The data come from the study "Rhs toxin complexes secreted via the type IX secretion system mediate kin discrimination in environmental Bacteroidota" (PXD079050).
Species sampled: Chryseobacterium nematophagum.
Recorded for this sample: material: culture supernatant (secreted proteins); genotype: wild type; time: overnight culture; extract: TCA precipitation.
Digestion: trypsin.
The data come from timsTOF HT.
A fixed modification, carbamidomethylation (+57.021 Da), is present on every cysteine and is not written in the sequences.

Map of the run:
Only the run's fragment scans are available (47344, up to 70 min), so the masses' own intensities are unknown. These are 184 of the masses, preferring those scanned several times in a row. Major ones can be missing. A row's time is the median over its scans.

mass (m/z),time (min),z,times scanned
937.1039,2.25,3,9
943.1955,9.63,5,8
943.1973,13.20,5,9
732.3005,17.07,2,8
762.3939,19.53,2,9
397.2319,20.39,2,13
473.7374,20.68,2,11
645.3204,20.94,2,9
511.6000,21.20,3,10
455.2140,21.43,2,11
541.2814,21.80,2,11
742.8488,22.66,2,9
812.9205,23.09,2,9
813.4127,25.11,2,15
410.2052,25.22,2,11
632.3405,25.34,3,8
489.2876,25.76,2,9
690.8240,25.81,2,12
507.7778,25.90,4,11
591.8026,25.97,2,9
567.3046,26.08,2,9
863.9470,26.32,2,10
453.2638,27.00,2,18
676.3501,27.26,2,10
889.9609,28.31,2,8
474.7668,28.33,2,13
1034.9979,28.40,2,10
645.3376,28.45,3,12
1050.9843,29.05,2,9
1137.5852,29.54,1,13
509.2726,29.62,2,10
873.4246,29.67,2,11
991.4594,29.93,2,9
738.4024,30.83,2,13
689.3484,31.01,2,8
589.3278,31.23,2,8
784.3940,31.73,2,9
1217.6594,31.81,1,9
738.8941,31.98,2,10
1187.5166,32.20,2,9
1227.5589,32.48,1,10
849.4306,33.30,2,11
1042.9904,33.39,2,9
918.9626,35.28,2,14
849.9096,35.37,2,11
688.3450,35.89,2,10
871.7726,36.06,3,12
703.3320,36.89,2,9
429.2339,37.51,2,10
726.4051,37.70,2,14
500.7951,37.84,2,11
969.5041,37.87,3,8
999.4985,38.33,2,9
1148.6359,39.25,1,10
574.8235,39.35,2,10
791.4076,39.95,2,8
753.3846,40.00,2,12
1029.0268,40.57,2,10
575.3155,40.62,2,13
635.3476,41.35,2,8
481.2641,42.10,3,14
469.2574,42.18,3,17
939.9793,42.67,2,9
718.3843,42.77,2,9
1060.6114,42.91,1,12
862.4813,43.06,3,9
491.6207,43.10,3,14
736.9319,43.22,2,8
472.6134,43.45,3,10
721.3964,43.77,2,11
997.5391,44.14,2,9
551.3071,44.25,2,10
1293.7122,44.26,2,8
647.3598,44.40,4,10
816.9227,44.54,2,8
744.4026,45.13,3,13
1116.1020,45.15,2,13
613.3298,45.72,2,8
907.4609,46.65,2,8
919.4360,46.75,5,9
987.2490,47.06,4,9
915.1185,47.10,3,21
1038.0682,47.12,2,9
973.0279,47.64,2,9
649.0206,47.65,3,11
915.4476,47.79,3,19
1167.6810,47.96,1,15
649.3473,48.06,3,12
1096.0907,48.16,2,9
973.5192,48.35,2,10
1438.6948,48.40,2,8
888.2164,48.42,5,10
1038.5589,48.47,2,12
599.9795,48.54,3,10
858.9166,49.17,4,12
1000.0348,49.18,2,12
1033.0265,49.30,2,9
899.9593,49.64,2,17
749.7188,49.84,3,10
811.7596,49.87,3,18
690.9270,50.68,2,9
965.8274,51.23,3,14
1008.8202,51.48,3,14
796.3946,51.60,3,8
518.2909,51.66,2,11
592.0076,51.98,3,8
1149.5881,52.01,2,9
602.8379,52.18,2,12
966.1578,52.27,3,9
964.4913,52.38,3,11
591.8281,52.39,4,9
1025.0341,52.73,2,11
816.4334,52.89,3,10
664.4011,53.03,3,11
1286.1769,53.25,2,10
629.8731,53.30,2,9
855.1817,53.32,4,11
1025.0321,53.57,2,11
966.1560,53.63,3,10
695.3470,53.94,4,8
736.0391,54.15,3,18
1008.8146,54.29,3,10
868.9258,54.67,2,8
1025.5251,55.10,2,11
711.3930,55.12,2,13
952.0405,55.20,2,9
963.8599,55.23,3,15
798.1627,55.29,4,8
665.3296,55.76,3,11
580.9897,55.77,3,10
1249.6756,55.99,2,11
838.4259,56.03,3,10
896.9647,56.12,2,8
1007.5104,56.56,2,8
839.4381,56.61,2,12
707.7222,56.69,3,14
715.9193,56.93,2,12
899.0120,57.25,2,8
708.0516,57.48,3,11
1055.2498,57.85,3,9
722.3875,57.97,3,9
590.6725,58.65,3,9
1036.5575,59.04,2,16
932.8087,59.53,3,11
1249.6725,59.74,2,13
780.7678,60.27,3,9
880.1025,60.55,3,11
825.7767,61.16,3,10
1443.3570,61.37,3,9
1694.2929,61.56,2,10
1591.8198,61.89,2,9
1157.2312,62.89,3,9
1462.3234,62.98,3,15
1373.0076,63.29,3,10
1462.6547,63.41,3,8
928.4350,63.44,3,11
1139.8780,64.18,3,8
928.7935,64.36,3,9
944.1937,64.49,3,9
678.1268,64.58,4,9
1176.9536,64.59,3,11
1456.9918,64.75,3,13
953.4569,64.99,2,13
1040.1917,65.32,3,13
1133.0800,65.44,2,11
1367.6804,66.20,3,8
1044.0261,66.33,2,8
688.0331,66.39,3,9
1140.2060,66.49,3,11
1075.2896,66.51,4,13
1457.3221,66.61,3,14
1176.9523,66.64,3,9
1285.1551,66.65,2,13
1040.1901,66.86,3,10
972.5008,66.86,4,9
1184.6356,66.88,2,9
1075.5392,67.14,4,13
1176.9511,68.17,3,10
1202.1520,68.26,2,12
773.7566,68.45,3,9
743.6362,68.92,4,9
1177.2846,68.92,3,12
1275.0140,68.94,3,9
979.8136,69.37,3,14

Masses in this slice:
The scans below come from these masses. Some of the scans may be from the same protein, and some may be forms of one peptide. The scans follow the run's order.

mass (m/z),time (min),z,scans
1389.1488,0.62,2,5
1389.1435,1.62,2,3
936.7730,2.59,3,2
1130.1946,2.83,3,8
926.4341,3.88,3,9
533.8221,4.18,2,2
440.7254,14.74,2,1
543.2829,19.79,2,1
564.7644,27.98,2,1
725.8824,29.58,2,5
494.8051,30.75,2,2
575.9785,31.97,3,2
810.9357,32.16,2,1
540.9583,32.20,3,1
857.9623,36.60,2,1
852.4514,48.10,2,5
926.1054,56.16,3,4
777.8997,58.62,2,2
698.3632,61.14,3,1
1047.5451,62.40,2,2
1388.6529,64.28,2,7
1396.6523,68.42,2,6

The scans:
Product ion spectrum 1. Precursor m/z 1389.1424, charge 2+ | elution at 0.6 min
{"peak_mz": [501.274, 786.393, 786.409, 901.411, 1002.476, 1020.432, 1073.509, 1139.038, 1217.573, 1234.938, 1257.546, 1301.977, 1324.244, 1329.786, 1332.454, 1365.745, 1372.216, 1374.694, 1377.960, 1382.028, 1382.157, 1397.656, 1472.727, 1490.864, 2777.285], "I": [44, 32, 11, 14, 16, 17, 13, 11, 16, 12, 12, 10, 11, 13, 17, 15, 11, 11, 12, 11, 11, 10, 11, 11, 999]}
Suggested sequence: NMVTGAAQMDGAILVCAATDGPMPQTR picked at isotope +1
Estimated probability: 25%
Also possible: NMVTGAAQ[Deamidated]MDGAILVCAATDGPMPQTR, 20%; N[Deamidated]MVTGAAQMDGAILVCAATDGPMPQTR, 5%; something else, 50%
Fragment matches for the leading candidate: 501.274: y4+ | 786.393: y7+ | 901.411: y8+ | 1002.476: y9+ | 1073.509: y10+ | 1472.727: b15+

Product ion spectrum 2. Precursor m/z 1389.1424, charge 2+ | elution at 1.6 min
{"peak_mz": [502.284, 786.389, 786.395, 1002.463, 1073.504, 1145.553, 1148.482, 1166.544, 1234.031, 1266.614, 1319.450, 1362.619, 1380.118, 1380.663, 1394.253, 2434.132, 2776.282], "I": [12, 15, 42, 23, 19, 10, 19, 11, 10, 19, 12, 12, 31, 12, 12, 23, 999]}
Suggested sequence: NMVTGAAQ[Deamidated]MDGAILVCAATDGPMPQTR
Estimated probability: 50%
Also possible: something else, 50%
Fragment matches: 786.395: y7+ | 1002.463: y9+ | 1073.504: y10+ | 1148.482: b12+ | 1166.544: y23++ | 1266.614: y25++ | 1380.118: prec-H2O++

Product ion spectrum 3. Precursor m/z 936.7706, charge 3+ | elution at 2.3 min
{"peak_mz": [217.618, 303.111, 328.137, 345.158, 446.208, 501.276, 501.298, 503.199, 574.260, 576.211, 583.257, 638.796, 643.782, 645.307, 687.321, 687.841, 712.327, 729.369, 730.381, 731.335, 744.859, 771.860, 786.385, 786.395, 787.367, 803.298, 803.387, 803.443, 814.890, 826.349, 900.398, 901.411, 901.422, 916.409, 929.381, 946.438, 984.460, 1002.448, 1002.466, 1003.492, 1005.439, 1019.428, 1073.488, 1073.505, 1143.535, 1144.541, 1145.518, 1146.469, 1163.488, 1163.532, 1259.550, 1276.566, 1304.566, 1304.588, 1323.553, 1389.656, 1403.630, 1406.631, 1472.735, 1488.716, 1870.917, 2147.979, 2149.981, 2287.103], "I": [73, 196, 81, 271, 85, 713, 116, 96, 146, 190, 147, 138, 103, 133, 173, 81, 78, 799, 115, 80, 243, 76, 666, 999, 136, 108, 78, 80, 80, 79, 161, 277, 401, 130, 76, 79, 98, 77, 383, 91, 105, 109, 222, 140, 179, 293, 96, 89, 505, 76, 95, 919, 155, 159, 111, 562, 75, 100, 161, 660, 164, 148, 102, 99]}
Suggested sequence: NM[Oxidation]VTGAAQM[Oxidation]DGAILVCAATDGPMPQTR
Estimated probability: 90%
Fragment matches: 303.111: CAA internal | 501.276: y4+ | 643.782: y12-H2O++ | 729.369: y6+ | 786.395: y7+ | 901.422: y8+ | 984.460: y9-H2O+ | 1002.466: y9+ | 1073.505: y10+ | 1144.541: y11+ | 1145.518: y22++ | 1304.566: y12+ | 1403.630: y13+ | 2147.979: y20+

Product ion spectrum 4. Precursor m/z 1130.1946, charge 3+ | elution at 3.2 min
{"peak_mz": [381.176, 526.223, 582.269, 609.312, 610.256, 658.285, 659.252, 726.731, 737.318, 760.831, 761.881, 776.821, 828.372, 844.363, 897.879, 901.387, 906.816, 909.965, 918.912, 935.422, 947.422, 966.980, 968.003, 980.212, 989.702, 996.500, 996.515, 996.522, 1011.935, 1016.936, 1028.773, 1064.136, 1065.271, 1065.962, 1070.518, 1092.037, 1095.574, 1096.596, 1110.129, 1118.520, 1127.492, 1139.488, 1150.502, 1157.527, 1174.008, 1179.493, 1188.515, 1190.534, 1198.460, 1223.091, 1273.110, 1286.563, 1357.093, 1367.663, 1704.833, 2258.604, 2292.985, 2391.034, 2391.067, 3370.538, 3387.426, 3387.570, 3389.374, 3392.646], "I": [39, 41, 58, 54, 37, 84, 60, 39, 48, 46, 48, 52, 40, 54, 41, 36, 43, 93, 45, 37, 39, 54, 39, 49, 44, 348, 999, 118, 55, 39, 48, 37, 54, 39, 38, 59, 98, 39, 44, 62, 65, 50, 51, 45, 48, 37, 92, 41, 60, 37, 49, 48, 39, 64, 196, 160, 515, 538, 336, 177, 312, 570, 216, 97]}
Suggested sequence: no peptide assigned

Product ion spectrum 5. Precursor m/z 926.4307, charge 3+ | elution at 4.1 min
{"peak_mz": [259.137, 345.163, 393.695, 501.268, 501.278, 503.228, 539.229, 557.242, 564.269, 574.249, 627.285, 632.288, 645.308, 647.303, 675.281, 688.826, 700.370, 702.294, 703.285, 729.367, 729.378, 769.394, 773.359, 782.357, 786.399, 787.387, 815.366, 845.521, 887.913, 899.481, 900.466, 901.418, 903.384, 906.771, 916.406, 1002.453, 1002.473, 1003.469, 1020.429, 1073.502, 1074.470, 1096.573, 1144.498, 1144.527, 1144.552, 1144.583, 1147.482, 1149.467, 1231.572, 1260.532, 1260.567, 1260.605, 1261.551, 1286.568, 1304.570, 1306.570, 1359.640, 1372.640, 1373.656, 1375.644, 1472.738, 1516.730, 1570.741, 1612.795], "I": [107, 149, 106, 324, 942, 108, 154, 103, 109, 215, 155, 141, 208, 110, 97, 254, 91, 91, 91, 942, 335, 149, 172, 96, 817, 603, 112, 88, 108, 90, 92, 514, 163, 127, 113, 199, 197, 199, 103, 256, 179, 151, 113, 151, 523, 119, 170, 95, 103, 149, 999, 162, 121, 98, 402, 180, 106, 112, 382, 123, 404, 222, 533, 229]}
Suggested sequence: NMVTGAAQMDGAILVCAATDGPMPQTR picked at isotope +1
Estimated probability: 90%
Fragment matches: 259.137: y2-NH3+ | 345.163: b3+ | 393.695: y7++ | 501.278: y4+ | 503.228: b5+ | 557.242: b6-NH3+ | 564.269: y11-NH3++ | 627.285: b7-H2O+ | 645.308: b7+ | 729.367: y6+ | 773.359: b8+ | 786.399: y7+ | 901.418: y8+ | 1002.473: y9+ | 1003.469: y9+ isotope | 1073.502: y10+ | 1144.552: y11+ | 1147.482: b12+ | 1260.567: b13+ | 1286.568: y12-H2O+ | 1304.570: y12+ | 1373.656: b14+ | 1472.738: b15+ | 1516.730: y14+ | 1612.795: y15-NH3+

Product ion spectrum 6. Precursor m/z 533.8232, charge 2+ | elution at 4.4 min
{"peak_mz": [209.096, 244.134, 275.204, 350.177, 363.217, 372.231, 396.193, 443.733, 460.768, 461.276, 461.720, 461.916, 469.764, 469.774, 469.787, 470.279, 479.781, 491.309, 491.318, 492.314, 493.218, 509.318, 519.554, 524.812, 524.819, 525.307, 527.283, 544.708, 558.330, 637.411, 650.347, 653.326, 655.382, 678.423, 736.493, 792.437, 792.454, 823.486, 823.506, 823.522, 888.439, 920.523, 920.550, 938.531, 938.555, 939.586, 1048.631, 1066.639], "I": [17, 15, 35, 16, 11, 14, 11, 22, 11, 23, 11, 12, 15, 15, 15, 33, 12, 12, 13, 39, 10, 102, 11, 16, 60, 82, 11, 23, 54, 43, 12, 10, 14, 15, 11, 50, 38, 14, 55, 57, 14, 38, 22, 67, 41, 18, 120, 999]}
Suggested sequence: KDSVKPHKK
Estimated probability: 99%
Fragment matches: 275.204: y2+ | 460.768: b8++ | 469.774: y8++ | 491.309: y4-H2O+ | 509.318: y4+ | 524.819: prec-H2O++ | 525.307: prec-NH3++ | 558.330: b5+ | 637.411: y5+ | 655.382: b6+ | 736.493: y6+ | 792.437: b7+ | 823.522: y7+ | 920.523: b8+ | 938.531: y8+ | 1066.639: prec+

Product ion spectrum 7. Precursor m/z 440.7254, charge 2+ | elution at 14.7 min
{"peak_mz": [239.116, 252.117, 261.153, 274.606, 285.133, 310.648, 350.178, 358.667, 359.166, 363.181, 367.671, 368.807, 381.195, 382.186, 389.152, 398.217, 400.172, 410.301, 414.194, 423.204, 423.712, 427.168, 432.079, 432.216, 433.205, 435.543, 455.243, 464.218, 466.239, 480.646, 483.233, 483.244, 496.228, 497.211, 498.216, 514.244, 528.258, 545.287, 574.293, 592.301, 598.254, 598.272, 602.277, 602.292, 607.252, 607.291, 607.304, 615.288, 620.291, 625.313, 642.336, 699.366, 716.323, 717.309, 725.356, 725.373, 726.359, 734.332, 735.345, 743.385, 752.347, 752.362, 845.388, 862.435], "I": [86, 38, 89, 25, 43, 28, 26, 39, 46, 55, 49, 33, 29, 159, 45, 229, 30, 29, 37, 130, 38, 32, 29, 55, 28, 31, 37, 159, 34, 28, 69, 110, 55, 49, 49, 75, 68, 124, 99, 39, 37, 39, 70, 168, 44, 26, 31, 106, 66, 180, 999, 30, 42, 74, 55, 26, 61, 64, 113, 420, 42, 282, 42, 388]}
Suggested sequence: HTPFHNK
Estimated probability: 99%
Fragment matches: 239.116: b2+ | 261.153: y2+ | 285.133: FH internal | 310.648: b5++ | 358.667: b6-H2O++ | 367.671: b6++ | 381.195: y3-NH3+ | 382.186: PFH internal | 398.217: y3+ | 432.216: prec-NH3++ | 483.233: b4+ | 496.228: PFHN internal | 528.258: y4-NH3+ | 545.287: y4+ | 592.301: a5+ | 602.277: b5-H2O+ | 620.291: b5+ | 625.313: y5-NH3+ | 642.336: y5+ | 716.323: b6-H2O+ | 717.309: b6-NH3+ | 725.373: y6-H2O+ | 726.359: y6-NH3+ | 734.332: b6+ | 743.385: y6+

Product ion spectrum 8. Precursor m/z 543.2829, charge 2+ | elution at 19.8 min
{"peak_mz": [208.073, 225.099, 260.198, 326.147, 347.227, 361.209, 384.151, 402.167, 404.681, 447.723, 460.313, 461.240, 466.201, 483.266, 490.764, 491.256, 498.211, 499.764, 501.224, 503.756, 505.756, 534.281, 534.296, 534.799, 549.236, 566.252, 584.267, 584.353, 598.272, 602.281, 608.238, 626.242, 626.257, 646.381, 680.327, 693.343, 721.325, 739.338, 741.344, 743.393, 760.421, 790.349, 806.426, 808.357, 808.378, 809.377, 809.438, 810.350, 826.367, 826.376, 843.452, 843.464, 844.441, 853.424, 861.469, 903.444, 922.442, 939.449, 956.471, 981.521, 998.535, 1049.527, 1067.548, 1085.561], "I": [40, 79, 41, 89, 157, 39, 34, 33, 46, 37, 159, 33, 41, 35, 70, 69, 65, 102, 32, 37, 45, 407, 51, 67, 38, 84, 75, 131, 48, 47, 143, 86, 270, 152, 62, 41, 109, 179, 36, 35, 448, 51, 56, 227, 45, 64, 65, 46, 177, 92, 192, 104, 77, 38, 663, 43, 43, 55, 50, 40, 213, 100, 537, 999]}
Suggested sequence: SHTNGELSLK
Estimated probability: 99%
Fragment matches: 225.099: b2+ | 260.198: y2+ | 326.147: b3+ | 347.227: y3+ | 404.681: b8-H2O++ | 460.313: y4+ | 490.764: y9-H2O++ | 491.256: y9-NH3++ | 499.764: y9++ | 534.281: prec-H2O++ | 608.238: b6-H2O+ | 626.257: b6+ | 646.381: y6+ | 721.325: b7-H2O+ | 739.338: b7+ | 743.393: y7-NH3+ | 760.421: y7+ | 808.357: b8-H2O+ | 826.367: b8+ | 843.452: y8-H2O+ | 844.441: y8-NH3+ | 861.469: y8+ | 922.442: b9-NH3+ | 939.449: b9+ | 998.535: y9+ | 1085.561: prec+

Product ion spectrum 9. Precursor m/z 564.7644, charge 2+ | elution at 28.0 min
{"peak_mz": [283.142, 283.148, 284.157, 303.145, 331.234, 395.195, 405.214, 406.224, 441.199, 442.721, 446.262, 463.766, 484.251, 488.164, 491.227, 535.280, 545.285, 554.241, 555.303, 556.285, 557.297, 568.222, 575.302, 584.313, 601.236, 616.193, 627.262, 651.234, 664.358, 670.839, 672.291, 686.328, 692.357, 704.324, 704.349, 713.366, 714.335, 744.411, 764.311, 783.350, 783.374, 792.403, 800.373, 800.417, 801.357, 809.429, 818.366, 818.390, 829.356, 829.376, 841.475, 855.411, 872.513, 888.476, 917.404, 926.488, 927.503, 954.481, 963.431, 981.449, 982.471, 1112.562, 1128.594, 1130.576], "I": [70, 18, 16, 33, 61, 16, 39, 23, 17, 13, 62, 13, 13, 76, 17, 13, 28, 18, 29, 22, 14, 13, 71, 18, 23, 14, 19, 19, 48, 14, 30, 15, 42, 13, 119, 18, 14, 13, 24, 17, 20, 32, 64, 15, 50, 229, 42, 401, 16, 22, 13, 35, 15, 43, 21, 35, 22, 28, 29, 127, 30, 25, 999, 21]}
Suggested sequence: FYNEEDLAK
Estimated probability: 99%
Fragment matches: 283.142: a2+ | 331.234: y3+ | 446.262: y4+ | 488.164: NEED internal | 491.227: y8++ | 557.297: y5-H2O+ | 575.302: y5+ | 686.328: y6-H2O+ | 704.349: y6+ | 800.373: y7-H2O+ | 801.357: y7-NH3+ | 818.390: y7+ | 963.431: y8-H2O+ | 981.449: y8+
Likely co-fragmented peptide: YRPQFYVR (2+, m/z 564.80): 545.285: b4+ | 809.429: y6+ | 855.411: b6+ | 954.481: b7+

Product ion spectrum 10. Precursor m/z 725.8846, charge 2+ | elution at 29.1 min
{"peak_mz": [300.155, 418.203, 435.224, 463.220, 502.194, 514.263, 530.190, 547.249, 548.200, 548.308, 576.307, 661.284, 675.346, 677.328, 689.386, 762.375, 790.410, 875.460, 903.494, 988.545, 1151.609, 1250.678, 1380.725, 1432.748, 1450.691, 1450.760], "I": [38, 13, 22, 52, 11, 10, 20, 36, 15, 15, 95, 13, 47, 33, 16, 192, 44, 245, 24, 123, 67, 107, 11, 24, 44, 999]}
Suggested sequence: AEVYILSKEEGGR
Estimated probability: 99%
Fragment matches: 300.155: b3+ | 418.203: y4+ | 435.224: a4+ | 463.220: b4+ | 547.249: y5+ | 548.308: a5+ | 576.307: b5+ | 675.346: y6+ | 689.386: b6+ | 762.375: y7+ | 875.460: y8+ | 988.545: y9+ | 1151.609: y10+ | 1250.678: y11+ | 1450.760: prec+

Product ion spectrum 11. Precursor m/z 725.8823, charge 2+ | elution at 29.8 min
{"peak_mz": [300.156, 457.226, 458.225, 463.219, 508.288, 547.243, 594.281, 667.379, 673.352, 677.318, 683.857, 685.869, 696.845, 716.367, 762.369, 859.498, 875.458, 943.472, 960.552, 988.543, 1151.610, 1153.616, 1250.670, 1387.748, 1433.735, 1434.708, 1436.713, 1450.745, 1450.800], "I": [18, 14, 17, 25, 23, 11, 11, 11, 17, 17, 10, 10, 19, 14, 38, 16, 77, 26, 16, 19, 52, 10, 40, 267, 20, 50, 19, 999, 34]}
Same precursor as scan 10. Shared peaks include that scan's b3+, b4+, y5+, y7+, y8+, y9+, y10+ and y11+.
Suggested sequence: AEVYILSKEEGGR
Estimated probability: 90%
Fragment matches: 300.156: b3+ | 463.219: b4+ | 547.243: y5+ | 762.369: y7+ | 875.458: y8+ | 988.543: y9+ | 1151.610: y10+ | 1250.670: y11+ | 1450.745: prec+

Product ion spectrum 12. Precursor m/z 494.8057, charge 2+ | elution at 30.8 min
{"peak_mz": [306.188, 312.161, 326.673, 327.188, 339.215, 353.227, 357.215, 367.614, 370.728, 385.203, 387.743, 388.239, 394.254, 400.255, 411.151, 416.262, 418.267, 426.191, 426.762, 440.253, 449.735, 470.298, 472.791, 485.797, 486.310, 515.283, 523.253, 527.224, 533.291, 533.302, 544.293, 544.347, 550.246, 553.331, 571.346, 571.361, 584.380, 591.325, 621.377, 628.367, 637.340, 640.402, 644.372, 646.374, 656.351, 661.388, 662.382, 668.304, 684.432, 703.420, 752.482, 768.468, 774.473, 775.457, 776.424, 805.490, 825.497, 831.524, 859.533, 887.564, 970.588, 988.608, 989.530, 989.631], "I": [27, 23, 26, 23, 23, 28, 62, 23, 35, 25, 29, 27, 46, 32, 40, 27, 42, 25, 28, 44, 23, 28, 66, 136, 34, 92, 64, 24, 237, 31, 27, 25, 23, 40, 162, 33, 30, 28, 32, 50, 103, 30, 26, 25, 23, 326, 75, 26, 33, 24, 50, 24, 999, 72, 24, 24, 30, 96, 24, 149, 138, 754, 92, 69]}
Suggested sequence: TLLKDITGK
Estimated probability: 99%
Fragment matches: 357.215: LKD internal | 387.743: y7++ | 400.255: y4-H2O+ | 418.267: y4+ | 470.298: LLKD internal | 485.797: prec-H2O++ | 515.283: y5-H2O+ | 533.291: y5+ | 553.331: b5-H2O+ | 571.346: b5+ | 644.372: y6-NH3+ | 661.388: y6+ | 684.432: b6+ | 774.473: y7+ | 887.564: y8+ | 988.608: prec+

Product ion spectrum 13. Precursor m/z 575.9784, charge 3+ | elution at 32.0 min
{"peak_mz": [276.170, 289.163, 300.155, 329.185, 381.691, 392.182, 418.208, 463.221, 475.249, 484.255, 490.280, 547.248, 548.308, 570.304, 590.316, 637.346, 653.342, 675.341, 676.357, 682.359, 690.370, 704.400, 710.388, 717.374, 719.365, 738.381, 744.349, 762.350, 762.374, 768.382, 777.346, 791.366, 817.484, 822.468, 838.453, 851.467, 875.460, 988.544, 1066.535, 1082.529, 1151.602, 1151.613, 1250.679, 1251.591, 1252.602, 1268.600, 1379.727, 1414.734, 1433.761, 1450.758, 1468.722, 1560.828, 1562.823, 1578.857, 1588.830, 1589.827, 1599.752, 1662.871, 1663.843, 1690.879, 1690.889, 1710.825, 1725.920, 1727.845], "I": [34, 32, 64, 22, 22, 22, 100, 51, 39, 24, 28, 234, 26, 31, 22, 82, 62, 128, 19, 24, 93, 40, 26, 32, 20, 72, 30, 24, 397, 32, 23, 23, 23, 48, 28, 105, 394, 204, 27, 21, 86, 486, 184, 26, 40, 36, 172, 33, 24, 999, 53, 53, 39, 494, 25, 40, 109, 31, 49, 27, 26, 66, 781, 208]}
Relative to scan 10, this peptide measures about 275.16 Da heavier. Recurring here: that scan's y4+, y5+, y6+, y7+, y8+, y9+, y10+ and y11+. Shifted by that mass: that scan's b4+ to 738.381 (b6+ here), b5+ to 851.467 (b7+ here).
Suggested sequence: FKAEVYILSKEEGGR
Estimated probability: 99%
Fragment matches: 276.170: b2+ | 289.163: y3+ | 300.155: AEV internal | 329.185: KAE internal | 381.691: y7++ | 392.182: EVY internal | 418.208: y4+ | 463.221: AEVY internal | 484.255: y13+++ | 547.248: y5+ | 570.304: prec-NH3+++ | 675.341: y6+ | 690.370: y12++ | 710.388: b12-H2O++ | 717.374: y13-NH3++ | 738.381: b6+ | 762.374: y7+ | 851.467: b7+ | 875.460: y8+ | 988.544: y9+ | 1151.602: y10+ | 1250.679: y11+ | 1379.727: y12+ | 1450.758: y13+ | 1560.828: y14-H2O+ | 1578.857: y14+ | 1725.920: prec+

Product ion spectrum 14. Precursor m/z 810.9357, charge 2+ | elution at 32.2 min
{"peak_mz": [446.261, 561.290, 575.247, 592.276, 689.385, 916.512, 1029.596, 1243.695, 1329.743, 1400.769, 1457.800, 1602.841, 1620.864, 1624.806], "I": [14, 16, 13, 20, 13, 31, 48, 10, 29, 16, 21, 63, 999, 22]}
Suggested sequence: YGASNVINIKDEGLK
Estimated probability: 99%
Fragment matches: 446.261: y4+ | 561.290: y5+ | 575.247: b6-NH3+ | 592.276: b6+ | 689.385: y6+ | 916.512: y8+ | 1029.596: y9+ | 1329.743: y12+ | 1400.769: y13+ | 1457.800: y14+ | 1620.864: prec+

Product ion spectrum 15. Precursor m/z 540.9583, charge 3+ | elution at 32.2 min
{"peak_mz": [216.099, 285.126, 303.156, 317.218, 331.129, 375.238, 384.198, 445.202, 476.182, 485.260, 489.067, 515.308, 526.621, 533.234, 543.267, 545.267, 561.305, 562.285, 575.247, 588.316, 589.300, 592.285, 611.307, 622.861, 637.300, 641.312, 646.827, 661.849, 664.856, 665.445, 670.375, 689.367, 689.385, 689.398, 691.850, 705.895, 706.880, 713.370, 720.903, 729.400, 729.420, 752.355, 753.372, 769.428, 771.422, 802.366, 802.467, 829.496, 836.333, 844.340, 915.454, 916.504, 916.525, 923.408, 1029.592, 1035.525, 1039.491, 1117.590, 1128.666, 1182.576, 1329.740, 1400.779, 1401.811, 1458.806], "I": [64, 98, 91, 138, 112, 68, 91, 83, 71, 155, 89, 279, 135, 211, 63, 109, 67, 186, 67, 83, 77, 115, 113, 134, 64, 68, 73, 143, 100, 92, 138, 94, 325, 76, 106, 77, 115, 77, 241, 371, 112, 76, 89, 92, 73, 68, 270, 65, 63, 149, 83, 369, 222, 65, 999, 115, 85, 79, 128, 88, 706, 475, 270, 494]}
Same neutral mass as scan 14, at another charge and at about the same time. Recurring here: scan 14's y6+, y8+, y9+, y12+ and y13+.
Suggested sequence: YGASNVINIKDEGLK
Estimated probability: 99%
Fragment matches: 216.099: GAS internal | 317.218: y3+ | 476.182: b5-NH3+ | 515.308: y9++ | 575.247: b6-NH3+ | 588.316: b11++ | 689.385: y6+ | 729.400: y14++ | 802.366: b8-NH3+ | 802.467: y7+ | 915.454: b9-NH3+ | 916.504: y8+ | 1029.592: y9+ | 1128.666: y10+ | 1329.740: y12+ | 1400.779: y13+

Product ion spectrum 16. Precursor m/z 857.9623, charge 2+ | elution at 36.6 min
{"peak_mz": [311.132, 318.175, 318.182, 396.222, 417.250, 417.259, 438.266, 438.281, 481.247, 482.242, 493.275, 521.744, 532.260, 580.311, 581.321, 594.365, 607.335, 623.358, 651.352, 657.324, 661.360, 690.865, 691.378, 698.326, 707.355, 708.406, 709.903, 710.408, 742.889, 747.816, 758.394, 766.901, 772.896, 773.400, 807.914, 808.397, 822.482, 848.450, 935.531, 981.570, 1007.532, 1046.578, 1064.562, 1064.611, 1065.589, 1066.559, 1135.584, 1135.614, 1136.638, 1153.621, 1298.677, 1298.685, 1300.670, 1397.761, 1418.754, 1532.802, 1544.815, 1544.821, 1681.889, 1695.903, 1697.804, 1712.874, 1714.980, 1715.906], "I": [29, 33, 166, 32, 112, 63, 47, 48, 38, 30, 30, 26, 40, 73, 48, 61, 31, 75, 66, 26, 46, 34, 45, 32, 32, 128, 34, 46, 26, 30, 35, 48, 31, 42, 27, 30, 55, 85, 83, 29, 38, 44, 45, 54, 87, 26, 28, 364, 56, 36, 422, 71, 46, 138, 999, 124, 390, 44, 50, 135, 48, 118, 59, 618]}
Suggested sequence: AVFVYAENINGVYKK
Estimated probability: 99%
Fragment matches: 318.182: b3+ | 417.250: b4+ | 438.266: y3+ | 481.247: FVYA internal | 580.311: b5+ | 594.365: y5+ | 623.358: a6+ | 651.352: b6+ | 690.865: y12-NH3++ | 691.378: y6-NH3+ | 708.406: y6+ | 935.531: y8+ | 1007.532: b9+ | 1046.578: y9-H2O+ | 1064.562: y9+ | 1135.614: y10+ | 1298.677: y11+ | 1397.761: y12+ | 1544.815: y13+

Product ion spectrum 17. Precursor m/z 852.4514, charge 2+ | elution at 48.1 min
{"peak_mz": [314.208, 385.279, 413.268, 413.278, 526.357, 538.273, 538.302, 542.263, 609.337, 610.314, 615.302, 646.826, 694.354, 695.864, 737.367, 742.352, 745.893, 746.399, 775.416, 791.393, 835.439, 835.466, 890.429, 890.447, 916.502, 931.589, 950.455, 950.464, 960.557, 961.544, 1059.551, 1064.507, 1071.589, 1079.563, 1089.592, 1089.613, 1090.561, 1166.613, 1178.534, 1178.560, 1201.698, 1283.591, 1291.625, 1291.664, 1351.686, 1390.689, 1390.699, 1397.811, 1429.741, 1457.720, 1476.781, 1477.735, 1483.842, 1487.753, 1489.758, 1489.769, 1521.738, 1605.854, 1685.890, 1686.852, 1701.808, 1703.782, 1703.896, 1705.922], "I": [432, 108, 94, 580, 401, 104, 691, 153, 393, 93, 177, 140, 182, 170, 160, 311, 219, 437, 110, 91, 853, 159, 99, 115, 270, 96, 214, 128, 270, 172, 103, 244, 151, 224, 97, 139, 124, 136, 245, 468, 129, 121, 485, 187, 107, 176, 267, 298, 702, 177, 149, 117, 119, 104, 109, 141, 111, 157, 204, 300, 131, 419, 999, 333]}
Suggested sequence: TIVVINNDPEAPFFK
Estimated probability: 99%
Fragment matches: 314.208: b3+ | 385.279: a4+ | 413.278: b4+ | 526.357: b5+ | 538.302: y4+ | 542.263: PEAPF internal | 609.337: y5+ | 695.864: y12++ | 835.439: y7+ | 950.464: y8+ | 1064.507: y9+ | 1166.613: b11+ | 1178.560: y10+ | 1291.625: y11+ | 1390.699: y12+ | 1489.769: y13+ | 1703.896: prec+

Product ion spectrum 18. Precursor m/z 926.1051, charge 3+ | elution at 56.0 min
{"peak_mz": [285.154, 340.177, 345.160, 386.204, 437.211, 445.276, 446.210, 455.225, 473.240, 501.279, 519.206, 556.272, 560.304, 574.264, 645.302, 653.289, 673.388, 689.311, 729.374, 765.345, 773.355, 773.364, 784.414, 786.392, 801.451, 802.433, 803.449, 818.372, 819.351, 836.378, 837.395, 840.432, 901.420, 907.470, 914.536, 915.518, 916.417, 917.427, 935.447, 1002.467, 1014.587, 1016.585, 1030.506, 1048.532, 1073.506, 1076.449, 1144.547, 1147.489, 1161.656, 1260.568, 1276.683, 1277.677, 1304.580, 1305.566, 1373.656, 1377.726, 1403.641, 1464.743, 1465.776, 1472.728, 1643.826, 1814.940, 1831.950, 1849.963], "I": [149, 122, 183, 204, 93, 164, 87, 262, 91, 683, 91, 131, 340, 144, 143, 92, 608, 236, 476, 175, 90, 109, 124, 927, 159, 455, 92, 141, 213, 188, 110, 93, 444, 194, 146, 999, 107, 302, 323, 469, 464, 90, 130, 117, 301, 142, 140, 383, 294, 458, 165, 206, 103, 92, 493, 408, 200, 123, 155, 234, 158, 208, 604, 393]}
Relative to scan 3, this peptide measures about 32.00 Da lighter. The peaks in common include scan 3's y6+, y7+, y8+, y9+, y10+, y11+, y12+ and y13+.
Suggested sequence: NMVTGAAQMDGAILVCAATDGPMPQTR
Estimated probability: 99%
Fragment matches: 345.160: b3+ | 446.210: b4+ | 501.279: y4+ | 574.264: b6+ | 645.302: b7+ | 729.374: y6+ | 773.364: b8+ | 786.392: y7+ | 901.420: y8+ | 1002.467: y9+ | 1073.506: y10+ | 1076.449: b11+ | 1144.547: y11+ | 1147.489: b12+ | 1260.568: b13+ | 1304.580: y12+ | 1373.656: b14+ | 1403.641: y13+ | 1472.728: b15+
Likely co-fragmented peptide: AVNTSTDFVIQLDNAIK (2+, m/z 924.98): 285.154: b3+ | 386.204: b4+ | 445.276: y4+ | 473.240: b5+ | 560.304: y5+ | 673.388: y6+ | 689.311: b7+ | 801.451: y7+ | 836.378: b8+ | 914.536: y8+ | 935.447: b9+ | 1048.532: b10+

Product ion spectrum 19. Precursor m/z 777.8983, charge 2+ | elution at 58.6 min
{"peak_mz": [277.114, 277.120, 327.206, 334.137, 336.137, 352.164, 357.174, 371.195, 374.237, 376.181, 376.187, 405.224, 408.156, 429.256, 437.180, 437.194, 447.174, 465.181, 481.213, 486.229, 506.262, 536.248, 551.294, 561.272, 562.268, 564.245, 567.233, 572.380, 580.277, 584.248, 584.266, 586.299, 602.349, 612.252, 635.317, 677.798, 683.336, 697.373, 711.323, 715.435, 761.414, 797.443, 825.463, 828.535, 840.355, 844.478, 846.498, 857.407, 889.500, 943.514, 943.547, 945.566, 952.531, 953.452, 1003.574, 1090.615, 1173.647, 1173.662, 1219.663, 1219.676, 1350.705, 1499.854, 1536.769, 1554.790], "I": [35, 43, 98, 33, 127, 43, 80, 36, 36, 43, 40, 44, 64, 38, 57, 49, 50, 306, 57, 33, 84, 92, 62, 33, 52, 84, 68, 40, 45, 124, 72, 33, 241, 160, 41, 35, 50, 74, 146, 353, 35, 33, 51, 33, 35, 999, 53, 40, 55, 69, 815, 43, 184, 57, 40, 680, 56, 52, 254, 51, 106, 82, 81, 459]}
Suggested sequence: FGMEFVELNELVK
Estimated probability: 99%
Fragment matches: 277.120: EF internal | 336.137: b3+ | 357.174: ELN internal | 376.187: EFV internal | 408.156: MEF internal | 447.174: b4-H2O+ | 465.181: b4+ | 602.349: y5+ | 612.252: b5+ | 711.323: b6+ | 715.435: y6+ | 840.355: b7+ | 844.478: y7+ | 943.547: y8+ | 953.452: b8+ | 1090.615: y9+ | 1219.663: y10+ | 1350.705: y11+ | 1554.790: prec+
Likely co-fragmented peptide: NLVTGAYLVNITDEAGKVVLNK (3+, m/z 777.76): 327.206: b3+ | 374.237: y3+ | 572.380: y5+ | 828.535: y8+ | 1173.647: y11+ | 1499.854: y14+

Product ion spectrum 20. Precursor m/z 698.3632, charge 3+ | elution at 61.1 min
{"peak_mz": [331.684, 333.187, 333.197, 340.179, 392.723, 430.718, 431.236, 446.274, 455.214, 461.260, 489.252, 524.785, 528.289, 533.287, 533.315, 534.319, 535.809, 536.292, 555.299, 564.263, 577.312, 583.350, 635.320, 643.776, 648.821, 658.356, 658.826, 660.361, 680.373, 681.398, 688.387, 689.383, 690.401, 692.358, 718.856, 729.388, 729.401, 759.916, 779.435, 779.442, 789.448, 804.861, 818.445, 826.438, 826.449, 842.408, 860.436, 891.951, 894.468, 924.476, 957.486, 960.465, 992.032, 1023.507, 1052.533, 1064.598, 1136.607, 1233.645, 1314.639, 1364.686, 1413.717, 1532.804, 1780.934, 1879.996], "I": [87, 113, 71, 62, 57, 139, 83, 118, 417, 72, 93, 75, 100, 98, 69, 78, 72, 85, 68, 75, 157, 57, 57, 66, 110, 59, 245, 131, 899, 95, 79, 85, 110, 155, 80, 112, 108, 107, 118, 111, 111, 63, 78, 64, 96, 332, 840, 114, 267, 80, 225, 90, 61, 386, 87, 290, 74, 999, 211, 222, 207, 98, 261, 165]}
Suggested sequence: QDKPFLMPIEDVFSITGR
Estimated probability: 99%
Fragment matches: 331.684: y6-H2O++ | 333.187: y3+ | 430.718: b7++ | 446.274: y4+ | 455.214: PIED internal | 489.252: PFLM internal | 648.821: b11-H2O++ | 680.373: y6+ | 692.358: prec-H2O+++ | 729.388: b6+ | 779.442: y7+ | 842.408: b7-H2O+ | 860.436: b7+ | 894.468: y8+ | 957.486: b8+ | 1023.507: y9+ | 1136.607: y10+ | 1233.645: y11+ | 1314.639: b11+ | 1364.686: y12+ | 1413.717: b12+

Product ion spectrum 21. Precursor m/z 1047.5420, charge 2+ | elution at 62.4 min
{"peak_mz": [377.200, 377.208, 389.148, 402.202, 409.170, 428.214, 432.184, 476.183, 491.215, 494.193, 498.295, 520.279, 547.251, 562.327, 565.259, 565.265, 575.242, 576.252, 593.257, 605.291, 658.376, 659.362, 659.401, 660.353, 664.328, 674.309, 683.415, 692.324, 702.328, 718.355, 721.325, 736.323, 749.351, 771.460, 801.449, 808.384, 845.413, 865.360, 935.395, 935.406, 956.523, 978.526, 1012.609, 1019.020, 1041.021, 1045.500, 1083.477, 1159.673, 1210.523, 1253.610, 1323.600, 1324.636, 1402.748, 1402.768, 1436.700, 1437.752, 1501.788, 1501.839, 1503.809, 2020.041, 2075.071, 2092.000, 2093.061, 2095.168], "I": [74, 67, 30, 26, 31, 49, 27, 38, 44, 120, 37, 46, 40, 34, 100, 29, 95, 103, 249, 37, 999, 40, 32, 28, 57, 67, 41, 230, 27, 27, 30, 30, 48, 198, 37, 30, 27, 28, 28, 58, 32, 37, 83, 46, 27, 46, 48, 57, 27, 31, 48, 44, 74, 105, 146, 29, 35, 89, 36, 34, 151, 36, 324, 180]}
Suggested sequence: SADYGVVGDAFQIIPALTEK
Estimated probability: 99%
Fragment matches: 377.200: y3+ | 476.183: b5-H2O+ | 494.193: b5+ | 565.259: a6+ | 575.242: b6-H2O+ | 593.257: b6+ | 658.376: y6+ | 664.328: a7+ | 674.309: b7-H2O+ | 692.324: b7+ | 749.351: b8+ | 771.460: y7+ | 935.406: b10+ | 1012.609: y9+ | 1159.673: y10+ | 1210.523: b12+ | 1323.600: b13+ | 1402.768: y13+ | 1436.700: b14+ | 1501.839: y14+

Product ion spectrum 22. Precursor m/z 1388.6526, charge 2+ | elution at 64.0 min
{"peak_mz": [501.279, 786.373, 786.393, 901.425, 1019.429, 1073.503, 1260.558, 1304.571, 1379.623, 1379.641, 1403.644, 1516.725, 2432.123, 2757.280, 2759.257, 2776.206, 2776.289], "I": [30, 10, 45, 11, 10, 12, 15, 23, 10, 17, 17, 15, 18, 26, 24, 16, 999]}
Same neutral mass as scan 18, at another charge, but 8 min later. Recurring here: that scan's b13+, y4+, y7+, y8+, y10+, y12+ and y13+.
Suggested sequence: NMVTGAAQMDGAILVCAATDGPMPQTR
Estimated probability: 90%
Fragment matches: 501.279: y4+ | 786.393: y7+ | 901.425: y8+ | 1019.429: b10+ | 1073.503: y10+ | 1260.558: b13+ | 1304.571: y12+ | 1379.641: prec-H2O++ | 1403.644: y13+ | 1516.725: y14+ | 2432.123: y24+ | 2776.289: prec+

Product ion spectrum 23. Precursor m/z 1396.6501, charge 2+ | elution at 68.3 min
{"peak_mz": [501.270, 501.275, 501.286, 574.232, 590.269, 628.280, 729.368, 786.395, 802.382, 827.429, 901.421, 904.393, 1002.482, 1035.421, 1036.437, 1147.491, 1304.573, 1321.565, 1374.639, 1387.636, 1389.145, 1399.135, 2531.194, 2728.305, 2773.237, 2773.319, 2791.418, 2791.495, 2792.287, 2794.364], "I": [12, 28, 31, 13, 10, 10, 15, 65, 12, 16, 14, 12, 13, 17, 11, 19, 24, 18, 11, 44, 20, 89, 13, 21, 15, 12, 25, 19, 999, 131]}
Compared with scan 3, the neutral mass is about 16.00 Da lighter. The peaks in common include scan 3's y4+, y6+, y7+, y8+, y9+ and y12+.
Suggested sequence: NM[Oxidation]VTGAAQMDGAILVCAATDGPMPQTR
Estimated probability: 65%
Also possible: NMVTGAAQM[Oxidation]DGAILVCAATDGPMPQTR, 25%
Fragment matches for the leading candidate: 501.275: y4+ | 590.269: b6+ | 729.368: y6+ | 786.395: y7+ | 901.421: y8+ | 1002.482: y9+ | 1035.421: b10+ | 1304.573: y12+ | 1387.636: prec-H2O++ | 2531.194: y25+ | 2792.287: prec+

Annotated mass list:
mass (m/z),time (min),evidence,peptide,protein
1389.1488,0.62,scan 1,NMVTGAAQMDGAILVCAATDGPMPQTR picked at isotope +1 (only a guess),"tuf, if the peptide is right"
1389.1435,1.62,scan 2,NMVTGAAQ[Deamidated]MDGAILVCAATDGPMPQTR (uncertain),"tuf, if the peptide is right"
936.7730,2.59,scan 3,NM[Oxidation]VTGAAQM[Oxidation]DGAILVCAATDGPMPQTR,tuf
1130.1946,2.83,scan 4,unknown,-
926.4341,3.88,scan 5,NMVTGAAQMDGAILVCAATDGPMPQTR picked at isotope +1,tuf
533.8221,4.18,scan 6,KDSVKPHKK,tuf
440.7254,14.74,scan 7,HTPFHNK,tuf
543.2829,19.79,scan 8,SHTNGELSLK,aspS
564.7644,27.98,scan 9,FYNEEDLAK,aspS
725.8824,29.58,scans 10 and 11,AEVYILSKEEGGR,tuf
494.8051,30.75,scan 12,TLLKDITGK,aspS
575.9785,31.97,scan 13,FKAEVYILSKEEGGR,tuf
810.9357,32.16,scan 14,YGASNVINIKDEGLK,Electron transfer flavoprotein subunit alpha/FixB family protein (A0A3M7L8H5)
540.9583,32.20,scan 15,YGASNVINIKDEGLK,Electron transfer flavoprotein subunit alpha/FixB family protein (A0A3M7L8H5)
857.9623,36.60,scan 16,AVFVYAENINGVYKK,Electron transfer flavoprotein subunit alpha/FixB family protein (A0A3M7L8H5)
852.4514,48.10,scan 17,TIVVINNDPEAPFFK,Electron transfer flavoprotein subunit alpha/FixB family protein (A0A3M7L8H5)
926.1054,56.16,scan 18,NMVTGAAQMDGAILVCAATDGPMPQTR,tuf
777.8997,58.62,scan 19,FGMEFVELNELVK,aspS
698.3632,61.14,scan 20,QDKPFLMPIEDVFSITGR,tuf
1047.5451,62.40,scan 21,SADYGVVGDAFQIIPALTEK,Electron transfer flavoprotein subunit alpha/FixB family protein (A0A3M7L8H5)
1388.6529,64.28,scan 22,NMVTGAAQMDGAILVCAATDGPMPQTR,tuf
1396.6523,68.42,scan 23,NM[Oxidation]VTGAAQMDGAILVCAATDGPMPQTR (site uncertain),tuf

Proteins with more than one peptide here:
- Scans 3, 5, 6, 7, 10, 11, 13, 18, 20, 22 and 23: 6 peptides of Elongation factor Tu (tuf, A0A3M7L765). These scans cover residues 91-117, 207-224 and 297-327 of its 395 residues. Scans 1 and 2 may belong here too.
- Scans 8, 9, 12 and 19: 4 peptides of Aspartate--tRNA ligase (aspS, A0A3M7L5V3). These scans cover residues 4-13, 257-265, 291-303 and 367-375 of its 584 residues.
- Scans 14, 15, 16, 17 and 21: 4 peptides of Electron transfer flavoprotein subunit alpha/FixB family protein (D1632_11845, A0A3M7L8H5). These scans cover residues 2-16, 53-67 and 275-309 of its 315 residues.